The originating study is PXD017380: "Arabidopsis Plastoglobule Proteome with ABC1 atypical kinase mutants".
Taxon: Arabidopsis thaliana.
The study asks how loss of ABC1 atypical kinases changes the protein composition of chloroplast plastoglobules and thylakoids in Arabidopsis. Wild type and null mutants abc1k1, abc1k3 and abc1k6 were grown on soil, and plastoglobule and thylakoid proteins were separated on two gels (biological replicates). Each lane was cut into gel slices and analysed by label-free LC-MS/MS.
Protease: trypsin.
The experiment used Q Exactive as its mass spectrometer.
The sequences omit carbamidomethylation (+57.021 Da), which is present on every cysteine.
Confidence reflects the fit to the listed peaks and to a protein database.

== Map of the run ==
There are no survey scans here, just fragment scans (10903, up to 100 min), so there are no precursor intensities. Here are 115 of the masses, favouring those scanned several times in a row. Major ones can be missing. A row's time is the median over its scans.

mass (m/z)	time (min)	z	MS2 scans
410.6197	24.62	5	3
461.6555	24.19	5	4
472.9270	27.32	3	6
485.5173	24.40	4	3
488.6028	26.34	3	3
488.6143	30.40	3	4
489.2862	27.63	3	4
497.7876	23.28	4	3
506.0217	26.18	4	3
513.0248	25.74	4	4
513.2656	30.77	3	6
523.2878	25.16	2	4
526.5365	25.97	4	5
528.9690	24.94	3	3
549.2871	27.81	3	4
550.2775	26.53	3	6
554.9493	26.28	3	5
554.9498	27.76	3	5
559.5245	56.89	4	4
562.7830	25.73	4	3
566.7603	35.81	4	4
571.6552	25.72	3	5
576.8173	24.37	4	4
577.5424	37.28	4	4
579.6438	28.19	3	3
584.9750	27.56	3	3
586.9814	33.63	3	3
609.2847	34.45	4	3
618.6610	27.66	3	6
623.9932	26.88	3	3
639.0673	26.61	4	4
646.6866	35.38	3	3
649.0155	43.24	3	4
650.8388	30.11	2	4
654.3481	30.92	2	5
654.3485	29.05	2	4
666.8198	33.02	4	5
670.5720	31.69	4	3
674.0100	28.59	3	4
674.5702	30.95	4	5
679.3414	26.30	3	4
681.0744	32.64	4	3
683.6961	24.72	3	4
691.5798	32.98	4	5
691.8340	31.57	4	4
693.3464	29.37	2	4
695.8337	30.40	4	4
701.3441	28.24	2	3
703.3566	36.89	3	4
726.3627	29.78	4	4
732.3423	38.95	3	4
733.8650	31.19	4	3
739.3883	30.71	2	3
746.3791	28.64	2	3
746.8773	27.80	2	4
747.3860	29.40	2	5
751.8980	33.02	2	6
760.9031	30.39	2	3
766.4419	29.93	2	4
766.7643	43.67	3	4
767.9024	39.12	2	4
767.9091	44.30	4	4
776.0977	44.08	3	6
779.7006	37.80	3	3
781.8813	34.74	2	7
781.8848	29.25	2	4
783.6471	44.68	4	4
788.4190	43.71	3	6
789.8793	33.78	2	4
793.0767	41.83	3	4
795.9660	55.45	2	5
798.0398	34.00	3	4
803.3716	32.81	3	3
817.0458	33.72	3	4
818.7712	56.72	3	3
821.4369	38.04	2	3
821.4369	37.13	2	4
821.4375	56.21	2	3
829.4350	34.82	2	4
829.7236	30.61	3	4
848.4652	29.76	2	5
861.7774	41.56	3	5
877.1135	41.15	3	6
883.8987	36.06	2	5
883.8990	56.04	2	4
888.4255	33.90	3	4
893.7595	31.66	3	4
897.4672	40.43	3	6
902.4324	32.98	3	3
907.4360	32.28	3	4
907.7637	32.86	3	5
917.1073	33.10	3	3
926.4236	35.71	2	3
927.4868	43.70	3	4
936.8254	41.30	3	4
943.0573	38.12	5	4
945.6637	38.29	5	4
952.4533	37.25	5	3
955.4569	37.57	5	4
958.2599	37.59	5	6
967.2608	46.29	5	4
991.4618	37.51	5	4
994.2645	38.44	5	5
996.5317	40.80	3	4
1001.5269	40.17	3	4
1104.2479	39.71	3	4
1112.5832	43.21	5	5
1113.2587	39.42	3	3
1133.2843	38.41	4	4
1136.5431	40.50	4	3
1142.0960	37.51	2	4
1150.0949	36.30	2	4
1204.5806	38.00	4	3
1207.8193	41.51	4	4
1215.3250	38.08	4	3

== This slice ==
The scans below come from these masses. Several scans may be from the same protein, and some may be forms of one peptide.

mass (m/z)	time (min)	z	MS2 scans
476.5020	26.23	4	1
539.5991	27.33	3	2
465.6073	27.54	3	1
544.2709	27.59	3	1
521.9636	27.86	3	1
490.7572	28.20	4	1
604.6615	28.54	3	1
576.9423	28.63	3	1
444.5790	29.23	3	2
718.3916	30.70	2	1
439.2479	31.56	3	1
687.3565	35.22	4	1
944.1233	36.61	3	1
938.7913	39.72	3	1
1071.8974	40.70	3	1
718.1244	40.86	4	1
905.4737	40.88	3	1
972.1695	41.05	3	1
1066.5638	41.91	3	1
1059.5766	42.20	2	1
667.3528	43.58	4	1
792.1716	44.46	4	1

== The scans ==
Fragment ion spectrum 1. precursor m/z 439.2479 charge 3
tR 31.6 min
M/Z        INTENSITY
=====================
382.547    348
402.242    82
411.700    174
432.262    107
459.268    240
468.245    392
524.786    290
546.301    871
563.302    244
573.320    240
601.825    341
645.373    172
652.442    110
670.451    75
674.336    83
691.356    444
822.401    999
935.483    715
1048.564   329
Labelled peaks:
432.262 y3 +EKR
563.302 y4 +M
691.356 y5 +Q
822.401 y6 +M
411.700 y6(2+)
935.483 y7 +L
468.245 y7(2+)
1048.564 y8 +L
524.786 y8(2+)
573.320 y9(2+) +P
382.547 y9(3+)
601.825 y10(2+) +G
674.336 y5-NH3
Best match: IGPLLMQMEKR
Conf.: 99%
Other possibilities: nothing close
Source protein: Protein MET1, chloroplastic (MET1, Q94BS2)

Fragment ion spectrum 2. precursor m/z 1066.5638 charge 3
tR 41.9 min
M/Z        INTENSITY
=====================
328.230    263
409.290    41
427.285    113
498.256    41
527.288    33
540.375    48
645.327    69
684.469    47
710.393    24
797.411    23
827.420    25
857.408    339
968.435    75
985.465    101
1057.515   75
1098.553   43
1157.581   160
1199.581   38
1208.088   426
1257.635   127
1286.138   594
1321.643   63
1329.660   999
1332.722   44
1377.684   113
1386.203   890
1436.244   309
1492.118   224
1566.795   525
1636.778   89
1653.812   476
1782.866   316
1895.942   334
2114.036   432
Labelled peaks:
498.256 y4
645.327 y5 +F
857.408 y7 +PD
985.465 y8 +Q
1098.553 y9 +I
1566.795 y13
1653.812 y14 +S
827.420 y14(2+)
1782.866 y15 +E
1895.942 y16 +L
2114.036 y18 +SM
1057.515 y18(2+)
1157.581 y20(2+) +SI
1208.088 y21(2+) +T
1257.635 y22(2+) +V
1286.138 y23(2+) +G
1329.660 y24(2+) +S
1386.203 y25(2+) +L
328.230 b3 +TLL
427.285 b4 +V
540.375 b5 +L
968.435 y8-NH3
1636.778 y14-NH3
1199.581 y21-NH3(2+)
1377.684 y25-NH3(2+)
409.290 b4-H2O
Best match: TLLVLSGVTSISMLESPENKIQPDFYTSK
Conf.: 99%
Other possibilities: nothing close
Source protein: Phosphoglycolate phosphatase 1B, chloroplastic (PGLP1B, P0DKC4)

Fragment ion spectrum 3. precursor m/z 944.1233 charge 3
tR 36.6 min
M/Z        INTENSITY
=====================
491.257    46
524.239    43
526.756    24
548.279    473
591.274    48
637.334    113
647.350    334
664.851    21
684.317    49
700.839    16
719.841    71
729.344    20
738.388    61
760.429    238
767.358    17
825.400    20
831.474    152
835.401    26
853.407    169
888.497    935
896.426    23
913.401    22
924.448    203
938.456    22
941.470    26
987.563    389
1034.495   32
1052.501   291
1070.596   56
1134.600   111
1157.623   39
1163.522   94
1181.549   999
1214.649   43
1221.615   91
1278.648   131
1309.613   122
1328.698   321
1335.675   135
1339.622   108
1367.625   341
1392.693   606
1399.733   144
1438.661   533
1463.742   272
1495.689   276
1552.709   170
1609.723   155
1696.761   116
Labelled peaks:
491.257 y4
548.279 y5 +G
647.350 y6 +V
760.429 y7 +L
831.474 y8 +A
888.497 y9 +G
987.563 y10 +V
1134.600 y11 +M[+15.9949]
1221.615 y12 +S
1278.648 y13 +G
1335.675 y14 +G
1392.693 y15 +G
1463.742 y16 +A
825.400 y17(2+) +W
524.239 b5
637.334 b6 +L
738.388 b7 +T
853.407 b8 +D
924.448 b9 +A
1052.501 b10 +Q
526.756 b10(2+)
1181.549 b11 +E
591.274 b11(2+)
1367.625 b12 +W
684.317 b12(2+)
1438.661 b13 +A
719.841 b13(2+)
1495.689 b14 +G
1552.709 b15 +G
1609.723 b16 +G
1696.761 b17 +S
1070.596 y11-CH4SO
1157.623 y12-CH4SO
1214.649 y13-CH4SO
1328.698 y15-CH4SO
1399.733 y16-CH4SO
835.401 b8-H2O
1034.495 b10-H2O
1163.522 b11-H2O
913.401 b18-H2O(2+)
938.456 prec-NH3(3+)
Best match: DAVTHLTDAQEWAGGGSM[+15.9949]VGALVGSTQR
Conf.: 99%
Other possibilities: nothing close
Source protein: Phosphoglycolate phosphatase 1B, chloroplastic (PGLP1B, P0DKC4) (or a close relative)

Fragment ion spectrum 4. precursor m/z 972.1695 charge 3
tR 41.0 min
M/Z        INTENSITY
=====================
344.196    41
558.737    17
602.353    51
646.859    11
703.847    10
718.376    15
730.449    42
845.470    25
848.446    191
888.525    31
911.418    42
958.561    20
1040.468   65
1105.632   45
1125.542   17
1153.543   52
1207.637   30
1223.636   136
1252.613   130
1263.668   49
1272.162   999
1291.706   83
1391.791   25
Labelled peaks:
602.353 y6
730.449 y7 +K
845.470 y8 +D
958.561 y9 +L
1105.632 y10 +F
1291.706 y11 +W
1223.636 y23(2+)
1272.162 y24(2+) +P
Best match: TGNVPPAGSVSAEDELVWFLDKPASSKL
Conf.: 90%
Other possibilities: nothing close
Source protein: 6-phosphogluconolactonase 3, chloroplastic (PGL3, Q84WW2)

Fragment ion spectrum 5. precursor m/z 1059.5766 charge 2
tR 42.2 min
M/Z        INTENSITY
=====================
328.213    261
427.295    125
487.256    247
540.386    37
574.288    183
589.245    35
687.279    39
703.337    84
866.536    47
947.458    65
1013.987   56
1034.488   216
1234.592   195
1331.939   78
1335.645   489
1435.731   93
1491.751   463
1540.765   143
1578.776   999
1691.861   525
Relative to scan 2, the neutral mass is about 1079.53 Da lighter. Recurring here: scan 2's b4 and b5. Shifted by that mass: that scan's y13 to 487.256 (y4 here), y14 to 574.288 (y5 here), y15 to 703.337 (y6 here), y18 to 1034.488 (y9 here).
Labelled peaks:
487.256 y4
574.288 y5 +S
703.337 y6 +E
947.458 y8 +ML
1034.488 y9 +S
1234.592 y11 +SI
1335.645 y12 +T
1491.751 y14 +GV
1578.776 y15 +S
1691.861 y16 +L
427.295 b4
540.386 b5 +L
866.536 b9-H2O
Best match: TLLVLSGVTSISMLESPENK
Conf.: 99%
Other possibilities: nothing close
Source protein: Phosphoglycolate phosphatase 1B, chloroplastic (PGLP1B, P0DKC4)

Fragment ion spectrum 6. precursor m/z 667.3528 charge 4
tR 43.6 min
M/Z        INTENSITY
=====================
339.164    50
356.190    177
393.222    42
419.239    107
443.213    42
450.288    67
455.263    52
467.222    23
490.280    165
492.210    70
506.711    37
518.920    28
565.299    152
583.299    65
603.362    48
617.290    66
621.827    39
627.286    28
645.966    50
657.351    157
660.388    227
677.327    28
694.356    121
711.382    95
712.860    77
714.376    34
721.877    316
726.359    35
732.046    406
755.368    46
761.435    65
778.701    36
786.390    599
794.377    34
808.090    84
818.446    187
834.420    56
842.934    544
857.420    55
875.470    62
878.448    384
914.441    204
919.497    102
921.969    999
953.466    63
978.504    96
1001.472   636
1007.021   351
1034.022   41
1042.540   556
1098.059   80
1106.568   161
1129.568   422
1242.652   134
Labelled peaks:
450.288 y3 +FKR
694.356 y5 +ED
857.420 y6 +Y
914.441 y7 +G
1001.472 y8 +S
1129.568 y9 +K
1242.652 y10 +L
621.827 y10(2+)
657.351 y11(2+) +A
721.877 y12(2+) +E
786.390 y13(2+) +E
842.934 y14(2+) +L
878.448 y15(2+) +A
921.969 y16(2+) +S
978.504 y17(2+) +L
1007.021 y18(2+) +G
1042.540 y19(2+) +A
1106.568 y20(2+) +Q
356.190 b3 +LNQ
455.263 b4 +V
711.382 b7 +QAG
677.327 y5-NH3
712.860 y12-H2O(2+)
834.420 y14-NH3(2+)
1034.022 y19-NH3(2+)
1098.059 y20-NH3(2+)
339.164 b3-NH3
443.213 int(ALEE)
Best match: LNQVQAGLSALEEALKSGYEDFKR
Conf.: 99%
Other possibilities: nothing close
Source protein: Protein MET1, chloroplastic (MET1, Q94BS2)

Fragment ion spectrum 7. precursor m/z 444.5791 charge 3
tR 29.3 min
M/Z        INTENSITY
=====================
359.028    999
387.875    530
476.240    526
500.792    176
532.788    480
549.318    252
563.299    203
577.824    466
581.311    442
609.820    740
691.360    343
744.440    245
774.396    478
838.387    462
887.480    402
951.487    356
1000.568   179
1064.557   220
Against scan 1, this peptide measures about 15.99 Da heavier. Shared peaks include that scan's y4 and y5. Shifted by that mass, divided by the ion's charge: scan 1's y6 to 838.387, y7 to 951.487, y7(2+) to 476.240, y8 to 1064.557, y8(2+) to 532.788.
Labelled peaks:
563.299 y4
691.360 y5 +Q
838.387 y6 +M[+15.9949]
951.487 y7 +L
476.240 y7(2+)
1064.557 y8 +L
532.788 y8(2+)
581.311 y9(2+) +P
387.875 y9(3+)
609.820 y10(2+) +G
774.396 y6-CH4SO
887.480 y7-CH4SO
1000.568 y8-CH4SO
577.824 y10-CH4SO(2+)
Best match: IGPLLM[+15.9949]QMEKR
Conf.: 98%
Other possibilities: nothing close
Source protein: Protein MET1, chloroplastic (MET1, Q94BS2)

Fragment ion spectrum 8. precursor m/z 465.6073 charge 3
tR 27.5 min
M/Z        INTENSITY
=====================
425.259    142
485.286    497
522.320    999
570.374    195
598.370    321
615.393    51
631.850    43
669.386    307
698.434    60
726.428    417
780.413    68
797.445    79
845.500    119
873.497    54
Labelled peaks:
522.320 y4
669.386 y5 +F
797.445 y6 +Q
485.286 b4
598.370 b5 +I
726.428 b6 +Q
873.497 b7 +F
780.413 y6-NH3
570.374 a5
698.434 a6
845.500 a7
Best match: IRSQIQFPIHR
Conf.: 99%
Other possibilities: nothing close
Source protein: Phosphoglycerate mutase family protein (At3g60440, F4JBU0)

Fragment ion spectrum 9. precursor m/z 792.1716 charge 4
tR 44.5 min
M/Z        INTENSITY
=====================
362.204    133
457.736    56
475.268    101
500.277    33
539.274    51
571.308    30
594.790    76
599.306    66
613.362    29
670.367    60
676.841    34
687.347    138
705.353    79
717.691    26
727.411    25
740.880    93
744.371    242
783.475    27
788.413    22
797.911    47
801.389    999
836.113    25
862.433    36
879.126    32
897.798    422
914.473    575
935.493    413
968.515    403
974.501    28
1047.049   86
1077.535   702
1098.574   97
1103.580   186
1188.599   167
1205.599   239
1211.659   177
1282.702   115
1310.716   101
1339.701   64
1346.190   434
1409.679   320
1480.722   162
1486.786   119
Labelled peaks:
475.268 y4
687.347 y6 +PD
744.371 y7 +G
801.389 y8 +G
914.473 y9 +L
457.736 y9(2+)
1077.535 y10 +Y
539.274 y10(2+)
1205.599 y11 +Q
676.841 y12(2+) +F
1409.679 y13 +G
705.353 y13(2+)
1480.722 y14 +A
740.880 y14(2+)
1047.049 y19(2+)
1103.580 y20(2+) +L
897.798 y25(3+)
935.493 y26(3+) +I
968.515 y27(3+) +V
362.204 b3 +VYV
1211.659 b22(2+)
1346.190 b25(2+) +GPD
594.790 y11-NH3(2+)
788.413 y15-H2O(2+)
974.501 y18-NH3(2+)
500.277 int(KELE)
Best match: VYVIGEEGILKELELAGFQYLGGPDDGKR
Conf.: 99%
Other possibilities: nothing close
Source protein: Phosphoglycolate phosphatase 1B, chloroplastic (PGLP1B, P0DKC4) (or a close relative)

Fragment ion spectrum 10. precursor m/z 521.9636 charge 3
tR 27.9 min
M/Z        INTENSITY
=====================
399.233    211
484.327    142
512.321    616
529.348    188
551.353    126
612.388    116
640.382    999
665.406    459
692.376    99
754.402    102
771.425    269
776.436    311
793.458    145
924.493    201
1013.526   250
Labelled peaks:
551.353 y4
665.406 y5 +N
793.458 y6 +Q
924.493 y7 +M
399.233 b3 +LRE
512.321 b4 +I
640.382 b5 +Q
771.425 b6 +M
1013.526 b8 +QN
776.436 y6-NH3
754.402 b6-NH3
484.327 a4
612.388 a5
Best match: LREIQMQNYLKK
Conf.: 99%
Other possibilities: nothing close
Source protein: Protein MET1, chloroplastic (MET1, Q94BS2)

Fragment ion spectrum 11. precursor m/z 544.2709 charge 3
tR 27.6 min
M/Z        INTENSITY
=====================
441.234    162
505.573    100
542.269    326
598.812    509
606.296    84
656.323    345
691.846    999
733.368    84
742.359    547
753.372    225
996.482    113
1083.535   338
Labelled peaks:
606.296 y4
753.372 y5 +F
441.234 y6(2+) +K
996.482 y7 +D
1083.535 y8 +S
542.269 y8(2+)
598.812 y9(2+) +L
656.323 y10(2+) +D
691.846 y11(2+) +A
742.359 y12(2+) +T
733.368 y12-H2O(2+)
Best match: FTADLSDKFCKE[+14.0157]R
Conf.: 40%
Other possibilities: FTADLSDKFCK[+14.0157]ER, probability 40%; FTADLSDKFCKER[+14.0157], probability 10%
Source protein: 6-phosphogluconolactonase 3, chloroplastic (PGL3, Q84WW2)

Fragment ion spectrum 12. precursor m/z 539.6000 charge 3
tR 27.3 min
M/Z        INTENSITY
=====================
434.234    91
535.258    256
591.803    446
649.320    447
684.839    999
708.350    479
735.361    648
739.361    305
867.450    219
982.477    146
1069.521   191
Labelled peaks:
739.361 y5
867.450 y6 +K
434.234 y6(2+)
982.477 y7 +D
1069.521 y8 +S
535.258 y8(2+)
591.803 y9(2+) +L
649.320 y10(2+) +D
684.839 y11(2+) +A
735.361 y12(2+) +T
Best match: FTADLSDKFCKER
Conf.: 99%
Other possibilities: nothing close
Source protein: 6-phosphogluconolactonase 3, chloroplastic (PGL3, Q84WW2)

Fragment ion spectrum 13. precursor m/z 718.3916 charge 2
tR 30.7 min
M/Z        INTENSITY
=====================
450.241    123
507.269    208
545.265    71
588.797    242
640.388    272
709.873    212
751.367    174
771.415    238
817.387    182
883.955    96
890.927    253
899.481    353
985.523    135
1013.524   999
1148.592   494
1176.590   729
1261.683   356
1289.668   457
Relative to scan 10, this peptide measures about 128.10 Da lighter. The peaks in common include that scan's b5, b6 and b8.
Labelled peaks:
640.388 b5
771.415 b6 +M
899.481 b7 +Q
450.241 b7(2+)
1013.524 b8 +N
507.269 b8(2+)
1176.590 b9 +Y
588.797 b9(2+)
1289.668 b10 +L
1148.592 y9-H2O
985.523 a8
1261.683 a10
709.873 prec-NH3(2+)
Best match: LREIQMQNYLK
Conf.: 95%
Other possibilities: nothing close
Source protein: Protein MET1, chloroplastic (MET1, Q94BS2)

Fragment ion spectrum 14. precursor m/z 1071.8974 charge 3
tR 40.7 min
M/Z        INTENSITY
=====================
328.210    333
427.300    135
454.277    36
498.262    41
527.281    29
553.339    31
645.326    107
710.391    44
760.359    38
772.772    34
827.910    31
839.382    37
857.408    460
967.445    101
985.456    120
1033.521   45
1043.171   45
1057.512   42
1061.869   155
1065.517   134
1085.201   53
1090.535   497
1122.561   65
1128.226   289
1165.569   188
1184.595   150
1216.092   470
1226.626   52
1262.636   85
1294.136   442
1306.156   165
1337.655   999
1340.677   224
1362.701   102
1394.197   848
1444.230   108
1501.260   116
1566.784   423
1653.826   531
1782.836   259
Relative to scan 2, this peptide measures about 16.00 Da heavier. Shared peaks include scan 2's y4, y5, y7, y8, y13, y14 and y15. Shifted by that mass, divided by the ion's charge: that scan's y18(2+) to 1065.517, y20(2+) to 1165.569, y21(2+) to 1216.092, y23(2+) to 1294.136, y24(2+) to 1337.655.
Labelled peaks:
498.262 y4
645.326 y5 +F
760.359 y6 +D
857.408 y7 +P
985.456 y8 +Q
1226.626 y10 +KI
1340.677 y11 +N
1566.784 y13 +PE
1653.826 y14 +S
1782.836 y15 +E
1065.517 y18(2+) +SM[+15.9949]L
1165.569 y20(2+) +SI
1216.092 y21(2+) +T
1294.136 y23(2+) +GV
1337.655 y24(2+) +S
1394.197 y25(2+) +L
427.300 b4
839.382 y7-H2O
967.445 y8-H2O
710.391 int(PENKIQ)
Best match: TLLVLSGVTSISM[+15.9949]LESPENKIQPDFYTSK
Conf.: 99%
Other possibilities: nothing close
Source protein: Phosphoglycolate phosphatase 1B, chloroplastic (PGLP1B, P0DKC4)

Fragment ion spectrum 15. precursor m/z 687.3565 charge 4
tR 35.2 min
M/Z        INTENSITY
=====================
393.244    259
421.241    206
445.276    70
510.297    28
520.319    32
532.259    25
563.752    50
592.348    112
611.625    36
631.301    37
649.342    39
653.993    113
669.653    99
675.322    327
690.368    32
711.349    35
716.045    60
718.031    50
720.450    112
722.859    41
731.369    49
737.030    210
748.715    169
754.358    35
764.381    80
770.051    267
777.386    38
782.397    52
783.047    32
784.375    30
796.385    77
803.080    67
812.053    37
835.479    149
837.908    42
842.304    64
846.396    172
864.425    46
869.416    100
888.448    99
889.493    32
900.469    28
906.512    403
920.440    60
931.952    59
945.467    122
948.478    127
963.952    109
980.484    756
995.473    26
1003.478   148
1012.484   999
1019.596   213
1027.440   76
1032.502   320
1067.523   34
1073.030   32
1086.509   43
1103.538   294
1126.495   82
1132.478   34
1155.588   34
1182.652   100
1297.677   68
Labelled peaks:
445.276 y4
592.348 y5 +F
720.450 y6 +K
835.479 y7 +D
906.512 y8 +A
1019.596 y9 +L
510.297 y9(2+)
1182.652 y10 +Y
1297.677 y11 +D
649.342 y11(2+)
722.859 y12(2+) +M[+15.9949]
796.385 y13(2+) +M[+15.9949]
920.440 y15(2+) +TF
963.952 y16(2+) +S
1012.484 y17(2+) +P
675.322 y17(3+)
718.031 y18(3+) +K
737.030 y19(3+) +G
770.051 y20(3+) +V
803.080 y21(3+) +V
889.493 y8-NH3
764.381 y13-CH4SO(2+)
931.952 y16-CH4SO(2+)
980.484 y17-CH4SO(2+)
1003.478 y17-H2O(2+)
1067.523 y18-H2O(2+)
421.241 b4-H2O
520.319 b5-H2O
Best match: EPLVVGKPSTFM[+15.9949]M[+15.9949]DYLADKFGIQK
Conf.: 99%
Other possibilities: nothing close
Source protein: Phosphoglycolate phosphatase 1B, chloroplastic (PGLP1B, P0DKC4) (or a close relative)

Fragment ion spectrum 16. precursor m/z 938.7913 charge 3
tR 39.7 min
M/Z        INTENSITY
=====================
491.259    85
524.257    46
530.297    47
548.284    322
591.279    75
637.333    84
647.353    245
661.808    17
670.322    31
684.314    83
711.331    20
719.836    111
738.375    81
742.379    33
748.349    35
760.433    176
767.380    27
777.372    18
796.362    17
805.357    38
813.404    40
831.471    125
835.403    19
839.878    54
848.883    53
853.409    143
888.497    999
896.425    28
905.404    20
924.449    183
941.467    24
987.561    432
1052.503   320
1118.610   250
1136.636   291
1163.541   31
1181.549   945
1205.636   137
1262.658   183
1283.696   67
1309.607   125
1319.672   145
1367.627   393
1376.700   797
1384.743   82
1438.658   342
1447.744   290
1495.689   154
Against scan 3, the neutral mass is about 16.00 Da lighter. The peaks in common include scan 3's b14, y4, y5, y6, y7, y8, y9 and y10. Shifted by that mass: that scan's y11 to 1118.610, y12 to 1205.636, y13 to 1262.658, y14 to 1319.672, y15 to 1376.700.
Labelled peaks:
491.259 y4
548.284 y5 +G
647.353 y6 +V
760.433 y7 +L
831.471 y8 +A
888.497 y9 +G
987.561 y10 +V
1118.610 y11 +M
1205.636 y12 +S
1262.658 y13 +G
1319.672 y14 +G
1376.700 y15 +G
1447.744 y16 +A
637.333 b6
738.375 b7 +T
853.409 b8 +D
924.449 b9 +A
1052.503 b10 +Q
1181.549 b11 +E
591.279 b11(2+)
1367.627 b12 +W
684.314 b12(2+)
1438.658 b13 +A
719.836 b13(2+)
1495.689 b14 +G
748.349 b14(2+)
848.883 b17(2+) +GGS
835.403 b8-H2O
1163.541 b11-H2O
711.331 b13-NH3(2+)
796.362 b16-H2O(2+)
839.878 b17-H2O(2+)
905.404 b18-H2O(2+)
Best match: DAVTHLTDAQEWAGGGSMVGALVGSTQR
Conf.: 99%
Other possibilities: nothing close
Source protein: Phosphoglycolate phosphatase 1B, chloroplastic (PGLP1B, P0DKC4) (or a close relative)

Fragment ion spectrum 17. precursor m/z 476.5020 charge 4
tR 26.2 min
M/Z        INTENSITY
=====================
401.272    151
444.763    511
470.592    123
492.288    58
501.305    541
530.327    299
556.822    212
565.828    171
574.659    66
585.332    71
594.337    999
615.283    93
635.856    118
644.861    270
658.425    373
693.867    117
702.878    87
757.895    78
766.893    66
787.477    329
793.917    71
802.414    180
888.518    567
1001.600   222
Labelled peaks:
530.327 y4
658.425 y5 +K
787.477 y6 +E
888.518 y7 +T
444.763 y7(2+)
1001.600 y8 +L
501.305 y8(2+)
565.828 y9(2+) +E
594.337 y10(2+) +G
644.861 y11(2+) +T
766.893 y13(2+) +ED
802.414 y14(2+) +A
615.283 b6
556.822 y9-H2O(2+)
585.332 y10-H2O(2+)
635.856 y11-H2O(2+)
693.867 y12-NH3(2+)
757.895 y13-H2O(2+)
Best match: NGKAEDTGELTEKEIIR
Conf.: 99%
Other possibilities: nothing close
Source protein: Protein MET1, chloroplastic (MET1, Q94BS2)

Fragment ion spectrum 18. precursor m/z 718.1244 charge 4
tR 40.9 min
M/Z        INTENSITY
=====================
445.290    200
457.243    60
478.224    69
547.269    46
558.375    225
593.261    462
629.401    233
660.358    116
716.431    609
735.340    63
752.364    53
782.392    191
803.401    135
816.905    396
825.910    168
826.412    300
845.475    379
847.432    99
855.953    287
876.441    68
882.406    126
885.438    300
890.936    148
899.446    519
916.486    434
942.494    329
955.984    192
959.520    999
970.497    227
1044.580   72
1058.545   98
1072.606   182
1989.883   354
Labelled peaks:
629.401 y6
716.431 y7 +S
845.475 y8 +E
959.520 y9 +N
1072.606 y10 +I
593.261 b5
803.401 b7 +PL
916.486 b8 +L
1044.580 b9 +K
660.358 b11(2+) +QF
782.392 b13(2+) +DE
825.910 b14(2+) +S
899.446 b15(2+) +F
955.984 b16(2+) +I
942.494 y9-NH3
816.905 b14-H2O(2+)
890.936 b15-NH3(2+)
826.412 b14(2+) 13C
Best match: SKDFDPLLKQFDESFINESAINAIK
Conf.: 99%
Other possibilities: nothing close
Source protein: Protein MET1, chloroplastic (MET1, Q94BS2)

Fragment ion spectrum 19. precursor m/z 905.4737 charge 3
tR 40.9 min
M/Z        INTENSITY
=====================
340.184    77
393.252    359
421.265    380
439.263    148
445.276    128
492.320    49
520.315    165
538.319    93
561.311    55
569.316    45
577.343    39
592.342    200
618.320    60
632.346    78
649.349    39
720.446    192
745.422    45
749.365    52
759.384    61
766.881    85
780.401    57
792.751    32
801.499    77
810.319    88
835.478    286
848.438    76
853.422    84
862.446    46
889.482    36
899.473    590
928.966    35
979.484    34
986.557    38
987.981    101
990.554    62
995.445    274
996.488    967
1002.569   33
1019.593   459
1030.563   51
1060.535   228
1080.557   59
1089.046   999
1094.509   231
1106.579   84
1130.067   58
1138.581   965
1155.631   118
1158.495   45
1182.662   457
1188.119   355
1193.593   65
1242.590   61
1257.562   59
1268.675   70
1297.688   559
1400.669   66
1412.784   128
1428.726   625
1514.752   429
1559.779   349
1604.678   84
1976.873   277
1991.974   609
Compared with scan 15, this peptide measures about 32.00 Da lighter. The peaks in common include scan 15's y4, y5, y6, y7, y9, y10, y11 and y11(2+). Shifted by that mass, divided by the ion's charge: scan 15's y17(2+) to 996.488.
Labelled peaks:
445.276 y4
592.342 y5 +F
720.446 y6 +K
835.478 y7 +D
1019.593 y9 +LA
1182.662 y10 +Y
1297.688 y11 +D
649.349 y11(2+)
1428.726 y12 +M
1559.779 y13 +M
1991.974 y17
996.488 y17(2+)
1060.535 y18(2+) +K
1089.046 y19(2+) +G
1138.581 y20(2+) +V
1188.119 y21(2+) +V
340.184 b3 +EPL
439.263 b4 +V
538.319 b5 +V
1155.631 b11
766.881 b14(2+) +MMD
889.482 y8-NH3
1002.569 y9-NH3
987.981 y17-NH3(2+)
1130.067 y20-NH3(2+)
520.315 b5-H2O
577.343 b6-H2O
990.554 b10-H2O
569.316 b11-H2O(2+)
1268.675 b12-H2O
1514.752 b14-H2O
899.473 prec-H2O(3+)
Best match: EPLVVGKPSTFMMDYLADKFGIQK
Conf.: 99%
Other possibilities: nothing close
Source protein: Phosphoglycolate phosphatase 1B, chloroplastic (PGLP1B, P0DKC4) (or a close relative)

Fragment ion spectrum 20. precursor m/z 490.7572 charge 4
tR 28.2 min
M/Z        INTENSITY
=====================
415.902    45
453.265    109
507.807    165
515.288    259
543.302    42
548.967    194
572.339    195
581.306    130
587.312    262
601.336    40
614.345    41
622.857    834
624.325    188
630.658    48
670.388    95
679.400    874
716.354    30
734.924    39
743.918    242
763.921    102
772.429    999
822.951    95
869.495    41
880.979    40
Labelled peaks:
507.807 y8(2+)
622.857 y10(2+) +TE
679.400 y11(2+) +L
453.265 y11(3+)
743.918 y12(2+) +E
772.429 y13(2+) +G
515.288 y13(3+)
822.951 y14(2+) +T
548.967 y14(3+)
587.312 y15(3+) +D
869.495 y7-NH3
614.345 y10-NH3(2+)
670.388 y11-H2O(2+)
763.921 y13-NH3(2+)
Best match: AEDTGELTEKEIIRAER
Conf.: 90%
Other possibilities: nothing close
Source protein: Protein MET1, chloroplastic (MET1, Q94BS2)

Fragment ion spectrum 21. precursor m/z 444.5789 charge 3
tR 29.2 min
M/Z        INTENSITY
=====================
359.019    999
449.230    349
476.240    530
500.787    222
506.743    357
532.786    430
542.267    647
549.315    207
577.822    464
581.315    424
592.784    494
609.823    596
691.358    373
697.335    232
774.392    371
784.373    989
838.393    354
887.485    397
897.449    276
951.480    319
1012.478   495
The same precursor as scan 7 and at about the same time. The peaks in common include that scan's y5, y6, y7, y7(2+), y8(2+), y9(2+) and y10(2+).
Labelled peaks:
691.358 y5
838.393 y6 +M[+15.9949]
951.480 y7 +L
476.240 y7(2+)
532.786 y8(2+) +L
581.315 y9(2+) +P
609.823 y10(2+) +G
774.392 y6-CH4SO
887.485 y7-CH4SO
500.787 y8-CH4SO(2+)
549.315 y9-CH4SO(2+)
577.822 y10-CH4SO(2+)
1012.478 b9-NH3
Best match: IGPLLM[+15.9949]QMEKR
Conf.: 85%
Other possibilities: IGPLLMQM[+15.9949]EKR, probability 15%
Source protein: Protein MET1, chloroplastic (MET1, Q94BS2)

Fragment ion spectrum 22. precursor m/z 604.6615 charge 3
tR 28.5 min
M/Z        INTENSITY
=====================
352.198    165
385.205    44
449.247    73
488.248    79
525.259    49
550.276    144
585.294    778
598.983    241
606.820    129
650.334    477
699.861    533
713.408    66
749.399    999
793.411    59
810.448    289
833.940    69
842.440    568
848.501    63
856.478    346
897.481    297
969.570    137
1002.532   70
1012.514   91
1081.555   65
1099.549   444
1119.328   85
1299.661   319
Labelled peaks:
488.248 y4
585.294 y5 +P
713.408 y6 +K
810.448 y7 +P
897.481 y8 +S
449.247 y8(2+)
1012.514 y9 +D
1099.549 y10 +S
550.276 y10(2+)
606.820 y11(2+) +I
1299.661 y12 +S
650.334 y12(2+)
699.861 y13(2+) +V
749.399 y14(2+) +V
842.440 y15(2+) +W
1002.532 b9
793.411 y7-NH3
833.940 y15-NH3(2+)
1081.555 b10-H2O
598.983 prec-NH3(3+)
Best match: KWVVSISDSPKPPSER
Conf.: 99%
Other possibilities: nothing close
Source protein: 6-phosphogluconolactonase 3, chloroplastic (PGL3, Q84WW2)

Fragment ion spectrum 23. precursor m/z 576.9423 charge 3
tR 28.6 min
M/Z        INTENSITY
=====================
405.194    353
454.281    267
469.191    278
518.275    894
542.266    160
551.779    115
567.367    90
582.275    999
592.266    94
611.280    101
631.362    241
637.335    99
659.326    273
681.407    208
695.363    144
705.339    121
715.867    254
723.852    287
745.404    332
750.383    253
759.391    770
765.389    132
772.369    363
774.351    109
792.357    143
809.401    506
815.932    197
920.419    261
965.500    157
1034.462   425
Labelled peaks:
469.191 y3 +M[+15.9949]M[+15.9949]R
582.275 y4 +L
695.363 y5 +I
809.401 y6 +N
542.266 b5
792.357 b7 +SY
920.419 b8 +Q
1034.462 b9 +N
405.194 y3-CH4SO
518.275 y4-CH4SO
631.362 y5-CH4SO
745.404 y6-CH4SO
611.280 b6-H2O
774.351 b7-H2O
Best match: SKNPDSYQNILM[+15.9949]M[+15.9949]R
Conf.: 90%
Other possibilities: nothing close
Source protein: Phosphoglycerate mutase family protein (At3g60440, F4JBU0)

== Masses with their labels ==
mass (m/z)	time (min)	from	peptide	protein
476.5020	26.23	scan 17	NGKAEDTGELTEKEIIR	MET1
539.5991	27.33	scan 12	FTADLSDKFCKER	PGL3
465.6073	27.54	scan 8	IRSQIQFPIHR	Phosphoglycerate mutase family protein (F4JBU0)
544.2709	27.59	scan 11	FTADLSDKFCKE[+14.0157]R (site uncertain)	PGL3
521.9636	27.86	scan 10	LREIQMQNYLKK	MET1
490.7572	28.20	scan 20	AEDTGELTEKEIIRAER	MET1
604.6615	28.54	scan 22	KWVVSISDSPKPPSER	PGL3
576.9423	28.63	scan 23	SKNPDSYQNILM[+15.9949]M[+15.9949]R	Phosphoglycerate mutase family protein (F4JBU0)
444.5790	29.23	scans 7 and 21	IGPLLM[+15.9949]QMEKR	MET1
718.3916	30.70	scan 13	LREIQMQNYLK	MET1
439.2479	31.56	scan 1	IGPLLMQMEKR	MET1
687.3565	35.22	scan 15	EPLVVGKPSTFM[+15.9949]M[+15.9949]DYLADKFGIQK	PGLP1B (or a close relative)
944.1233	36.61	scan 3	DAVTHLTDAQEWAGGGSM[+15.9949]VGALVGSTQR	PGLP1B (or a close relative)
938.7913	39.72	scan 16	DAVTHLTDAQEWAGGGSMVGALVGSTQR	PGLP1B (or a close relative)
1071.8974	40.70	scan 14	TLLVLSGVTSISM[+15.9949]LESPENKIQPDFYTSK	PGLP1B
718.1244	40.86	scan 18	SKDFDPLLKQFDESFINESAINAIK	MET1
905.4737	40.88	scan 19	EPLVVGKPSTFMMDYLADKFGIQK	PGLP1B (or a close relative)
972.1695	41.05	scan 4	TGNVPPAGSVSAEDELVWFLDKPASSKL	PGL3
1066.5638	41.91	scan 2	TLLVLSGVTSISMLESPENKIQPDFYTSK	PGLP1B
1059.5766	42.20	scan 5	TLLVLSGVTSISMLESPENK	PGLP1B
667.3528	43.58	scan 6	LNQVQAGLSALEEALKSGYEDFKR	MET1
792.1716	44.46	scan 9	VYVIGEEGILKELELAGFQYLGGPDDGKR	PGLP1B (or a close relative)

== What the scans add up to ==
- Scans 1, 6, 7, 10, 13, 17, 18, 20 and 21: 7 peptides of Protein MET1, chloroplastic (MET1, Q94BS2). These scans cover residues 160-190, 199-210, 267-290 and 303-327 of its 335 residues.
- Scans 2, 3, 5, 9, 14, 15, 16 and 19: 5 peptides of Phosphoglycolate phosphatase 1B, chloroplastic (PGLP1B, P0DKC4). These scans cover residues 166-194, 247-298 and 322-350 of its 362 residues. 3 of the peptides could also come from a close relative.
- Scans 4, 11, 12 and 22: 3 peptides of 6-phosphogluconolactonase 3, chloroplastic (PGL3, Q84WW2). These scans cover residues 99-111, 249-264 and 298-325 of its 325 residues.
- Scans 8 and 23: 2 peptides of Phosphoglycerate mutase family protein (At3g60440, F4JBU0). These scans cover residues 29-42 and 81-91 of its 291 residues.